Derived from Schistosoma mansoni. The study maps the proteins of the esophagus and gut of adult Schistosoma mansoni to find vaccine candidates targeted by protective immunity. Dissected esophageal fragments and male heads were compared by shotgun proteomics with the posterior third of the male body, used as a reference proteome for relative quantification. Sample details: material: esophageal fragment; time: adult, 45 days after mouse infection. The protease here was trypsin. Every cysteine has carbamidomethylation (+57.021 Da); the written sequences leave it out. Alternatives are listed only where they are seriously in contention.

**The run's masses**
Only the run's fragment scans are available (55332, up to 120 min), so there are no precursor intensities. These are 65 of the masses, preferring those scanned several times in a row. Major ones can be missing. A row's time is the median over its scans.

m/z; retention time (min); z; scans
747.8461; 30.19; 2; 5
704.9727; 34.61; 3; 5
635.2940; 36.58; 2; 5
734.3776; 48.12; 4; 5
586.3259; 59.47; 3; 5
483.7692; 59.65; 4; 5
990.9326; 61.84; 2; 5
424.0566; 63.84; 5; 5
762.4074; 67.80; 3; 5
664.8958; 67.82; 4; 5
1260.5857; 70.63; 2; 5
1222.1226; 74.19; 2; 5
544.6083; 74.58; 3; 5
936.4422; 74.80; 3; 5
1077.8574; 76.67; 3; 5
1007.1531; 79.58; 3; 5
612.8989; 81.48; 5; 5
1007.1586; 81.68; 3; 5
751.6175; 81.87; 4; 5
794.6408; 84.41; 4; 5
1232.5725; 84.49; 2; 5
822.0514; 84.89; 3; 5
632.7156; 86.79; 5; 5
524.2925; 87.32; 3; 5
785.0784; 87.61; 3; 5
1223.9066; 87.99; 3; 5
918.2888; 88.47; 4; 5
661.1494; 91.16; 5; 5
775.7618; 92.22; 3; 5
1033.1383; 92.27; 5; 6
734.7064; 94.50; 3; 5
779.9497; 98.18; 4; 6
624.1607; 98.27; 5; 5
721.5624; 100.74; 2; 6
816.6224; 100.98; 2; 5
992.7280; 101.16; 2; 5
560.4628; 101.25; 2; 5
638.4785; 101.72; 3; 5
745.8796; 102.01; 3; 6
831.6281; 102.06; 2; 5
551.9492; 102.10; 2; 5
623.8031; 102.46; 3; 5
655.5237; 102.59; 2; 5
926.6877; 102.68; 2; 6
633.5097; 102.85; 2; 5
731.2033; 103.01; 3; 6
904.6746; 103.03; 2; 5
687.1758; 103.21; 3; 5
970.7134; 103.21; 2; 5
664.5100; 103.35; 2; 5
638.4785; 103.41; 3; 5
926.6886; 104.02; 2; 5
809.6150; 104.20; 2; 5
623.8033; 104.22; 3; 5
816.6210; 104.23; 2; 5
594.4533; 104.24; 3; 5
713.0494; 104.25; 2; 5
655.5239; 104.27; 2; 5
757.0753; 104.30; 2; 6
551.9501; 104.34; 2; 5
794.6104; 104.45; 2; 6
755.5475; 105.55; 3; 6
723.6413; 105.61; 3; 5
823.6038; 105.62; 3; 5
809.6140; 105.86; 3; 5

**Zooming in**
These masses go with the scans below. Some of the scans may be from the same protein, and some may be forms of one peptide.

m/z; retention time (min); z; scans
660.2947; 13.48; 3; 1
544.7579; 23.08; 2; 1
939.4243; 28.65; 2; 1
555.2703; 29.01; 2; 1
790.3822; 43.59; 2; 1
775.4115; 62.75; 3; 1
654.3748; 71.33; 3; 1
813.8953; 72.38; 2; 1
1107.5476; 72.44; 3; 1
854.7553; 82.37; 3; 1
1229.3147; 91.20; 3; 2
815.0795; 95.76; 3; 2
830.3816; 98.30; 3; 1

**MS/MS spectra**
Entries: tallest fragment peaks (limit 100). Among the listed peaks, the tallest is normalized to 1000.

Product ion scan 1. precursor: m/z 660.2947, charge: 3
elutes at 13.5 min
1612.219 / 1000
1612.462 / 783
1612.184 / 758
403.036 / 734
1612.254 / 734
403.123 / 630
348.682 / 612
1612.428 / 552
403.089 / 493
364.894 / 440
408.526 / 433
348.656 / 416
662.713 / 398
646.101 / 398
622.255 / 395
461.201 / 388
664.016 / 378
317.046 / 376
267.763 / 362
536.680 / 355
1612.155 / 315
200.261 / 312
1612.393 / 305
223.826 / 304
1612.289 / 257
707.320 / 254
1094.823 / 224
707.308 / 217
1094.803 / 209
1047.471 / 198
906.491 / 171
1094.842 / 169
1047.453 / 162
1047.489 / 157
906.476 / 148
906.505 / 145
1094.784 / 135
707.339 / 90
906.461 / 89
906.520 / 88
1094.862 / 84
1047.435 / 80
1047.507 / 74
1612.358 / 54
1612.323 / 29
Peaks accounted for: 461.201 = y7-NH3 2+, 622.255 = y10 2+, 707.320 = y12 2+
Ranking:
* WMFTGIMSSHFEAFCK (prob. 60%)
* another sequence or form (prob. 40%)
From: Acetyl-CoA carboxylase (A0A3Q0KKN1), if the peptide is right

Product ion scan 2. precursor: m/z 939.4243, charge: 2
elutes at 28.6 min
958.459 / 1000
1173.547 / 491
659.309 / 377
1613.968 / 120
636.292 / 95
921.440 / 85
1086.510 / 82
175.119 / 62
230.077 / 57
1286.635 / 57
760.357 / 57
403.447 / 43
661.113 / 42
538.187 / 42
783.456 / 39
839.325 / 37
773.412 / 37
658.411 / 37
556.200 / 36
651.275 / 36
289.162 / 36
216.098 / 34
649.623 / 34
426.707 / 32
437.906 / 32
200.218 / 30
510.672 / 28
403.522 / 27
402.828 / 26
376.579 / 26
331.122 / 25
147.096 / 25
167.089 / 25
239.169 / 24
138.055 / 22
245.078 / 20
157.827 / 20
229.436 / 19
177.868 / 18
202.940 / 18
Peaks accounted for: 175.119 = y1, 216.098 = int NT, 230.077 = b2, 289.162 = y2, 331.122 = b3, 659.309 = y6, 760.357 = y7, 958.459 = y9, 1086.510 = y10, 1173.547 = y11, 1286.635 = y12
Ranking:
* DNTSSSISQPTTPGSENR (prob. 99%)
From: Putative multiple pdz domain protein (A0A3Q0KQL5)

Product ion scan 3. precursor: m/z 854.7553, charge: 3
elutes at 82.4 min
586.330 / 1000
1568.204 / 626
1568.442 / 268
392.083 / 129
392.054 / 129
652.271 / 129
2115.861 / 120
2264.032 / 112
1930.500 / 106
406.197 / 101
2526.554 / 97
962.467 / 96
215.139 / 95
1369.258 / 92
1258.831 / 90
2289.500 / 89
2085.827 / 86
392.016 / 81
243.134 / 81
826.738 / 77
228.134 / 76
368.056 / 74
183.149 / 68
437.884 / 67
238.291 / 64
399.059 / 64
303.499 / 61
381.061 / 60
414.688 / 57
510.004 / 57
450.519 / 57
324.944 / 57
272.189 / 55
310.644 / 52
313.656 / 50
Peaks accounted for: 215.139 = a2, 243.134 = b2, 406.197 = b3, 586.330 = y5, 962.467 = y8
Ranking:
* ELYLAPPWSDSIIDFNDPSINR (prob. 60%)
* another sequence or form (prob. 40%)
From: Acetyl-CoA carboxylase (A0A3Q0KKN1), if the peptide is right

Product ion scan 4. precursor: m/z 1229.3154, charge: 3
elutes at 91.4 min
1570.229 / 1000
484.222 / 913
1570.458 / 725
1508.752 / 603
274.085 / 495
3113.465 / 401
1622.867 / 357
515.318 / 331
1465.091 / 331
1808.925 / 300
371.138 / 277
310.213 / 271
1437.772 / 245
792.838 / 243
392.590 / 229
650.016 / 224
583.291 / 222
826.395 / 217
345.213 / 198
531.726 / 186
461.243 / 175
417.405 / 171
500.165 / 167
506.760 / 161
Peaks accounted for: 274.085 = b2, 310.213 = int PLV, 345.213 = y3, 371.138 = b3, 461.243 = b8-NH3 2+, 484.222 = b4, 515.318 = y5, 583.291 = b5, 1508.752 = y14
Ranking:
* [Acetyl]-ACPLVINKNSVKALAAWWLSNESSLNYVGLTPK (prob. 90%)
From: Quinolinate phosphoribosyltransferase [decarboxylating] (A0A5K4F3X5)

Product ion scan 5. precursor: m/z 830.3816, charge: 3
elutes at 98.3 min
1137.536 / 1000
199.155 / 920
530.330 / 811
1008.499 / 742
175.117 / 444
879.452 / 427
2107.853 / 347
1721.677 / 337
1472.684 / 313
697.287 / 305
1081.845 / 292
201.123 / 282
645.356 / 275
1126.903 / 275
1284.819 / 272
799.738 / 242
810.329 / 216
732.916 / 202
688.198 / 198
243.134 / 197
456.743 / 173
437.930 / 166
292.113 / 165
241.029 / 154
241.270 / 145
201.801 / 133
Peaks accounted for: 175.117 = y1, 201.123 = int SL, 243.134 = int LE, 530.330 = y4, 645.356 = y5, 810.329 = b8, 879.452 = y7, 1008.499 = y8, 1137.536 = y9
Ranking:
* MGGMTAFNSLNDLEESFDELIR (prob. 90%)
From: Acetyl-CoA carboxylase (A0A3Q0KKN1)

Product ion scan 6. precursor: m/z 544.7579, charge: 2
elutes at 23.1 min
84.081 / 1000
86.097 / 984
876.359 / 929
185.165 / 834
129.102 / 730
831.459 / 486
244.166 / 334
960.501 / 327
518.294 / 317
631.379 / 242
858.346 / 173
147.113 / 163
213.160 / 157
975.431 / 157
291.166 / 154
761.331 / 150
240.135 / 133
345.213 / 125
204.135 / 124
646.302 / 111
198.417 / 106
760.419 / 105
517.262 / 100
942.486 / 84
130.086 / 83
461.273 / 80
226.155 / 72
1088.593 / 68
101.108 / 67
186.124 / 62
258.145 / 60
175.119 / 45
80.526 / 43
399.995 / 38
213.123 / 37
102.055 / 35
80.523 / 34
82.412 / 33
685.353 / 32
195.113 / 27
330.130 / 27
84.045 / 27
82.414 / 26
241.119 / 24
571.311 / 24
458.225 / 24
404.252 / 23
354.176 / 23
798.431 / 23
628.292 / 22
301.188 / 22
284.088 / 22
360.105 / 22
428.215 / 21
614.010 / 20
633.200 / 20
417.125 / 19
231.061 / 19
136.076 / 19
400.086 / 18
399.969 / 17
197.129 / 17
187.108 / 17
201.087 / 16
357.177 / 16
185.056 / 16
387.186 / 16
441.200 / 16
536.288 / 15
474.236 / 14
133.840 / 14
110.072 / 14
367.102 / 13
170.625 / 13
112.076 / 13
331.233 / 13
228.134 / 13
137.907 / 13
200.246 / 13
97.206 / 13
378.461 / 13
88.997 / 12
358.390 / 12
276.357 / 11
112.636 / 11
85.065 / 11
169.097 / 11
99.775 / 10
Peaks accounted for: 84.045 = immonium E-H2O, 84.081 = immonium K-NH3, 86.097 = immonium L/I, 101.108 = immonium K, 102.055 = immonium E, 129.102 = y1-H2O, 130.086 = y1-NH3, 147.113 = y1, 185.165 = a2, 213.160 = b2, 226.155 = y2-H2O, 231.061 = int DD, 244.166 = y2, 330.130 = int VDD, 345.213 = y3, 360.105 = int DDE, 417.125 = int DDEG, 517.262 = y5, 628.292 = y6-H2O, 646.302 = y6, 761.331 = y7, 858.346 = y8-H2O, 876.359 = y8, 975.431 = y9
Ranking:
* LVDDEGDTPK (prob. 99%)
From: Quinolinate phosphoribosyltransferase [decarboxylating] (A0A5K4F3X5)

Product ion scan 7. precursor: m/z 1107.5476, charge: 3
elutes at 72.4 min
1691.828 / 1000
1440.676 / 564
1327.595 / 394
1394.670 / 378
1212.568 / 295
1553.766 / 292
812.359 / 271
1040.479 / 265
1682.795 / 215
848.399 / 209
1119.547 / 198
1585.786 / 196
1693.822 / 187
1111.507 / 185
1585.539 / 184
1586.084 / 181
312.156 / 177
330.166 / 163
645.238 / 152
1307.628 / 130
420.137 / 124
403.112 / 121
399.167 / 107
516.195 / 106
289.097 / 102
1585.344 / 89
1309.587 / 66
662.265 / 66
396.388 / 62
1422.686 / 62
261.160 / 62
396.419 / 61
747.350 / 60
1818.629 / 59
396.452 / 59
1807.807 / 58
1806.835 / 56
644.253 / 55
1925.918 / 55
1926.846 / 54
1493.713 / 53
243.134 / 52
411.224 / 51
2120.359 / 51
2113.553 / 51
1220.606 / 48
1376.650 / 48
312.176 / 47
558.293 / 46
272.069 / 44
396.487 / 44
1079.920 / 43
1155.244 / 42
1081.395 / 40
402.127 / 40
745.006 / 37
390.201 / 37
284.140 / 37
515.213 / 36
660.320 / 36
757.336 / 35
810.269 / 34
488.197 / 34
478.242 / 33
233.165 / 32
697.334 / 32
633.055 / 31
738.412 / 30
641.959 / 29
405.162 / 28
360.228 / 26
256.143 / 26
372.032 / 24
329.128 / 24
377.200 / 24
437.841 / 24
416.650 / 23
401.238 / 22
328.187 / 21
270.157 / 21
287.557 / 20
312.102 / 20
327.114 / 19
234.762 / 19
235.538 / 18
Peaks accounted for: 312.156 = b3-H2O, 312.176 = y2, 330.166 = b3, 360.228 = int LVF, 390.201 = int FLE, 399.167 = int PWD, 411.224 = b4-H2O, 558.293 = b5-H2O, 660.320 = y5, 747.350 = y6, 848.399 = y7, 1119.547 = y10, 1220.606 = y11, 1307.628 = y12, 1327.595 = b11-NH3, 1376.650 = y13-H2O, 1394.670 = y13, 1493.713 = y14, 1691.828 = y16, 1806.835 = y17
Ranking:
* ESLVFLEPWDQGIDPTVSSTGTITSNSFHR (prob. 90%)
From: Putative multiple pdz domain protein (A0A3Q0KQL5)

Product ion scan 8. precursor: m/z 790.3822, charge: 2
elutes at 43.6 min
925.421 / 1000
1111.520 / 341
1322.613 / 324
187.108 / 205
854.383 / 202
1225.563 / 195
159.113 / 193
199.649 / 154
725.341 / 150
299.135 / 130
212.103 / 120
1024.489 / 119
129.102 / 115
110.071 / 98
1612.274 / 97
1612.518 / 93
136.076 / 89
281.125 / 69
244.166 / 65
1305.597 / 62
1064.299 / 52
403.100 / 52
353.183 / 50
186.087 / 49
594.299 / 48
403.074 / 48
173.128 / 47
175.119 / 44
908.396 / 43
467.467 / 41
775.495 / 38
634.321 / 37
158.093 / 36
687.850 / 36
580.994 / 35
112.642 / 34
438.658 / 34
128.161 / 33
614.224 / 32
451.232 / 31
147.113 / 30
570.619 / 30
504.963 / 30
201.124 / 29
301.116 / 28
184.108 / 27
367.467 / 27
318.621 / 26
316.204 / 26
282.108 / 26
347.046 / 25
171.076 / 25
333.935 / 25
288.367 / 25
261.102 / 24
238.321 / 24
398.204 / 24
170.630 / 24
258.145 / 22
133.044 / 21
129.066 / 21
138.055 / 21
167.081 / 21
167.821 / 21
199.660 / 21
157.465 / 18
Peaks accounted for: 158.093 = y1-NH3, 159.113 = a2, 175.119 = y1, 184.108 = int PN-CO, 187.108 = b2, 212.103 = int PN, 258.145 = b3, 281.125 = int PNS-H2O, 299.135 = int PNS, 398.204 = int PNSV, 451.232 = b5-H2O, 594.299 = y5, 725.341 = y6, 854.383 = y7, 908.396 = y8-NH3, 925.421 = y8, 1024.489 = y9, 1111.520 = y10, 1225.563 = y11, 1305.597 = y12-NH3, 1322.613 = y12
Ranking:
* SVAPNSVAEMNGTFR (prob. 99%)
From: Putative multiple pdz domain protein (A0A3Q0KQL5)

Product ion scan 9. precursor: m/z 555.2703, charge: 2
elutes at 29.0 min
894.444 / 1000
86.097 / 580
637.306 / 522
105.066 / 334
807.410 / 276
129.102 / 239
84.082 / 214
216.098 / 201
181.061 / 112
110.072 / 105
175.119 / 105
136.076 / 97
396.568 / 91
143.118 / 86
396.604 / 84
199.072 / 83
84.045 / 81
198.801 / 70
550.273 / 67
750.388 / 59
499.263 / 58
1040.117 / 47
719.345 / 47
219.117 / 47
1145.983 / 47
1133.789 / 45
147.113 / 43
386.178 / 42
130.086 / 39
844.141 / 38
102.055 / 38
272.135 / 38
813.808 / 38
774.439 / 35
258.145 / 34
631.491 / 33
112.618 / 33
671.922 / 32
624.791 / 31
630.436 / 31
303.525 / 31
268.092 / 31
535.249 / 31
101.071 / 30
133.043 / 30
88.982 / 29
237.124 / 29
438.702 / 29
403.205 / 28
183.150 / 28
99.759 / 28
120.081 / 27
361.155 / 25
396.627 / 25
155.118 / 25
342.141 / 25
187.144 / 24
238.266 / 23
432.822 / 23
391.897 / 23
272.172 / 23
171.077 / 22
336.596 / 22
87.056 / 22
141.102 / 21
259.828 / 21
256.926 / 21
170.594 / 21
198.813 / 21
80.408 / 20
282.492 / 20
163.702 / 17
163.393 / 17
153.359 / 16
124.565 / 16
Peaks accounted for: 84.045 = immonium Q-NH3, 86.097 = immonium L/I, 87.056 = immonium N, 101.071 = immonium Q, 120.081 = immonium F, 175.119 = y1, 199.072 = b2-NH3, 216.098 = b2, 258.145 = int SGI, 272.135 = y2-NH3, 342.141 = b4-H2O, 386.178 = y3-NH3, 403.205 = y3, 550.273 = y4, 637.306 = y5, 750.388 = y6, 807.410 = y7, 894.444 = y8
Ranking:
* SQSGISFNNR (prob. 99%)
From: Putative multiple pdz domain protein (A0A3Q0KQL5)

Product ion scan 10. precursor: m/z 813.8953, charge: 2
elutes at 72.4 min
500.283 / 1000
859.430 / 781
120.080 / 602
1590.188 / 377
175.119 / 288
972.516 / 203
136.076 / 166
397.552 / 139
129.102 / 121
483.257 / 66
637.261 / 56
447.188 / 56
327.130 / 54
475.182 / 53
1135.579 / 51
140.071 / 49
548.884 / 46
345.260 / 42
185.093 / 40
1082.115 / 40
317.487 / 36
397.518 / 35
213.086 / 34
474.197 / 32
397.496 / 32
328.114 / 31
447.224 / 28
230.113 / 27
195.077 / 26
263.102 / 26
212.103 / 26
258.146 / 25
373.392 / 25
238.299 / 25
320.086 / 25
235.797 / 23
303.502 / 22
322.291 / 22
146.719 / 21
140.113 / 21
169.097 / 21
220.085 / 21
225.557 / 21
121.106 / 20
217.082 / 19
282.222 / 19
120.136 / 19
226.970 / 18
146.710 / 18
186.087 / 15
Peaks accounted for: 120.080 = immonium F, 136.076 = immonium Y, 175.119 = y1, 212.103 = b2-H2O, 213.086 = b2-NH3, 217.082 = int TD, 230.113 = b2, 263.102 = int DF, 327.130 = b3-H2O, 328.114 = b3-NH3, 474.197 = b4-H2O, 475.182 = b4-NH3, 483.257 = y4-NH3, 500.283 = y4, 637.261 = b5-H2O, 859.430 = y7, 972.516 = y8, 1135.579 = y9
Ranking:
* QTDFYLPFDPIDR (prob. 99%)
From: Acetyl-CoA carboxylase (A0A3Q0KKN1)

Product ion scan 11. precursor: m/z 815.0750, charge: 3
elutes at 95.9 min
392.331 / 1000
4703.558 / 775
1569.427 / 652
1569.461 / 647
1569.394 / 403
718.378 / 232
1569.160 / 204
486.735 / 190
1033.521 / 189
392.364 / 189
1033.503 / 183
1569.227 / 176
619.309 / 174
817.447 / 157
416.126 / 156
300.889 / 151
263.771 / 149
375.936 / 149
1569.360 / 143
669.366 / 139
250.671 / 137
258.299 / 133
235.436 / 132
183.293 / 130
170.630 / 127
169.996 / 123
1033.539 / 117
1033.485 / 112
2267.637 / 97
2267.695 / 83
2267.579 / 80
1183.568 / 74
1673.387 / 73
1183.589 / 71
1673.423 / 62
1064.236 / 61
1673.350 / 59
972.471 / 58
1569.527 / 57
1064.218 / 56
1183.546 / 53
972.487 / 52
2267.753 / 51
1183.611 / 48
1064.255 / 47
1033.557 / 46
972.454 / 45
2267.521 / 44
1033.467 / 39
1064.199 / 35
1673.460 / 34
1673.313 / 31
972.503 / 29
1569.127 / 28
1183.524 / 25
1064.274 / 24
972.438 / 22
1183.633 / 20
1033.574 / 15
Peaks accounted for: 619.309 = y5, 669.366 = b6, 718.378 = y6, 817.447 = y7, 1033.521 = y9, 1183.568 = b11
Ranking:
* VPDMIIQEAADNISEVVSELDR (prob. 90%)
From: Putative multiple pdz domain protein (A0A3Q0KQL5)

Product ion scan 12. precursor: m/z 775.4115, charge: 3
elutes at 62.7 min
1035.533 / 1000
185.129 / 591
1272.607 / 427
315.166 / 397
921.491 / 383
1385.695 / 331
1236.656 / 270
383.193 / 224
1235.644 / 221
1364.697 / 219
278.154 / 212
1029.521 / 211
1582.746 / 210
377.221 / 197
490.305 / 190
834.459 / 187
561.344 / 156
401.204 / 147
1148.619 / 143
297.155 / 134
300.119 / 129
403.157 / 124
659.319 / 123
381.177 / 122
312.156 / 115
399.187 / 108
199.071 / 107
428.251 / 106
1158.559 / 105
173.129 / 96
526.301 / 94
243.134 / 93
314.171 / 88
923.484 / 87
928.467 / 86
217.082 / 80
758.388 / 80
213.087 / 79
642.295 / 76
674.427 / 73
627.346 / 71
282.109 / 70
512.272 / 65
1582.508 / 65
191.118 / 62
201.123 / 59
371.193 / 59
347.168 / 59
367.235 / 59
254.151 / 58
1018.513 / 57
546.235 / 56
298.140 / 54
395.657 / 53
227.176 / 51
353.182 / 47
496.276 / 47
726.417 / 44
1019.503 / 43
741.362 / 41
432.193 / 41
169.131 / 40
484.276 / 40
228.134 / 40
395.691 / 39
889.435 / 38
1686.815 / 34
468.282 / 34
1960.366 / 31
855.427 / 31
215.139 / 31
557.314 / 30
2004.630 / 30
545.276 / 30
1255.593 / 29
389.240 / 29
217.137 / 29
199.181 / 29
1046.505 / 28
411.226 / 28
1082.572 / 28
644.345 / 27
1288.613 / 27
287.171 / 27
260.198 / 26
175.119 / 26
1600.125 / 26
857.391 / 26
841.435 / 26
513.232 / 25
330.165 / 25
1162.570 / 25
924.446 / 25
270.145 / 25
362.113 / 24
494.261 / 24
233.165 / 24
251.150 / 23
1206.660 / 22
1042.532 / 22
Peaks accounted for: 282.109 = int PDS-H2O, 287.171 = a3, 297.155 = b3-H2O, 298.140 = b3-NH3, 300.119 = int PDS, 314.171 = y5 2+, 315.166 = b3, 389.240 = y3, 399.187 = int PDSV, 411.226 = b4-NH3, 428.251 = b4, 512.272 = int PDSVI, 526.301 = y4, 627.346 = y5, 726.417 = y6, 841.435 = y7, 921.491 = b9-H2O, 928.467 = y8, 1029.521 = y9, 1148.619 = b11-H2O, 1158.559 = y10, 1255.593 = y11-NH3, 1272.607 = y11, 1385.695 = y12, 1686.815 = y15
Ranking:
* NSLLLPDSVINETSDVTHLEK (prob. 90%)
From: Acetyl-CoA carboxylase (A0A3Q0KKN1)

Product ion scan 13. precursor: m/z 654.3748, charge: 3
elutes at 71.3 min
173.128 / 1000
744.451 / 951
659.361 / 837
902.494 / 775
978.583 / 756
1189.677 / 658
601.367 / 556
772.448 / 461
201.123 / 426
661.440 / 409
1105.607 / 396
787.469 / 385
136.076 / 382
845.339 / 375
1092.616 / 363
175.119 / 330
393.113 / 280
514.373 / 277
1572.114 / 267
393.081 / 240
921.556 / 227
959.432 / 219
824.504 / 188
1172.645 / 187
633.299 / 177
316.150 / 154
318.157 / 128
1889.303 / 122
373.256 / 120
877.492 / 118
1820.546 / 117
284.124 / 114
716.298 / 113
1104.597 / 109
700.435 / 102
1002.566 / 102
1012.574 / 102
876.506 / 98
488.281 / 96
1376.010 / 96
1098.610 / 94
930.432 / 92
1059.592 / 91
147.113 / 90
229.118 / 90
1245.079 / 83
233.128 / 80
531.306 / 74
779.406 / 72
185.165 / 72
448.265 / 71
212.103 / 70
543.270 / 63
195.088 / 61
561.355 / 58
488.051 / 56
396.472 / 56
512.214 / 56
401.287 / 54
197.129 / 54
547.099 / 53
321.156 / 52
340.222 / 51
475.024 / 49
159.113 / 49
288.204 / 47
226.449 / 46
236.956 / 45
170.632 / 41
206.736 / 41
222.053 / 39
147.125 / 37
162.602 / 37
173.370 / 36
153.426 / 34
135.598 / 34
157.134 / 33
Peaks accounted for: 136.076 = immonium Y, 175.119 = y1, 288.204 = y2, 401.287 = y3, 514.373 = y4, 531.306 = b5, 659.361 = b6, 661.440 = y5, 744.451 = a7, 772.448 = b7, 824.504 = y6, 921.556 = y7, 978.583 = y8, 1092.616 = y9, 1172.645 = y10-NH3, 1189.677 = y10
Ranking:
* AFRGVQIPNGPYFLLLR (prob. 99%)
From: Putative multiple pdz domain protein (A0A3Q0KQL5)
Likely also present: GHYTEGAELVDSVLDVVR [z=3] - 195.088 = b2, 373.256 = y3, 488.281 = y4, 601.367 = y5, 700.435 = y6, 716.298 = b7, 787.469 = y7, 845.339 = b8, 902.494 = y8

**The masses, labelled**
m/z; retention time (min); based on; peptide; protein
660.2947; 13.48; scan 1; WMFTGIMSSHFEAFCK (uncertain); Acetyl-CoA carboxylase (A0A3Q0KKN1), if the peptide is right
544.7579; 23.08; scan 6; LVDDEGDTPK; Quinolinate phosphoribosyltransferase [decarboxylating] (A0A5K4F3X5)
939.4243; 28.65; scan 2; DNTSSSISQPTTPGSENR; Putative multiple pdz domain protein (A0A3Q0KQL5)
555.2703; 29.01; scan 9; SQSGISFNNR; Putative multiple pdz domain protein (A0A3Q0KQL5)
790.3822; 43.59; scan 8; SVAPNSVAEMNGTFR; Putative multiple pdz domain protein (A0A3Q0KQL5)
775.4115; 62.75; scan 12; NSLLLPDSVINETSDVTHLEK; Acetyl-CoA carboxylase (A0A3Q0KKN1)
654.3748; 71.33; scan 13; AFRGVQIPNGPYFLLLR; Putative multiple pdz domain protein (A0A3Q0KQL5)
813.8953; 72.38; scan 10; QTDFYLPFDPIDR; Acetyl-CoA carboxylase (A0A3Q0KKN1)
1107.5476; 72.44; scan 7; ESLVFLEPWDQGIDPTVSSTGTITSNSFHR; Putative multiple pdz domain protein (A0A3Q0KQL5)
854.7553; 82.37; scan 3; ELYLAPPWSDSIIDFNDPSINR (uncertain); Acetyl-CoA carboxylase (A0A3Q0KKN1), if the peptide is right
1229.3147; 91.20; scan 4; [Acetyl]-ACPLVINKNSVKALAAWWLSNESSLNYVGLTPK; Quinolinate phosphoribosyltransferase [decarboxylating] (A0A5K4F3X5)
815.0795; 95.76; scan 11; VPDMIIQEAADNISEVVSELDR; Putative multiple pdz domain protein (A0A3Q0KQL5)
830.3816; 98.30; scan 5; MGGMTAFNSLNDLEESFDELIR; Acetyl-CoA carboxylase (A0A3Q0KKN1)

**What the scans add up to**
- Scans 2, 7, 8, 9, 11 and 13: 6 peptides of Putative multiple pdz domain protein (A0A3Q0KQL5). These scans cover residues 258-274, 346-375, 678-695, 834-843, 1442-1463 and 1533-1547 of its 1600 residues.
- Scans 4 and 6: 2 peptides of Quinolinate phosphoribosyltransferase [decarboxylating] (A0A5K4F3X5). These scans cover residues 2-34 and 328-337 of its 554 residues.
- Scans 5, 10 and 12: 3 peptides of Acetyl-CoA carboxylase (A0A3Q0KKN1). These scans cover residues 1390-1411, 1528-1548 and 2210-2222 of its 2923 residues. Scans 1 and 3 may belong here too.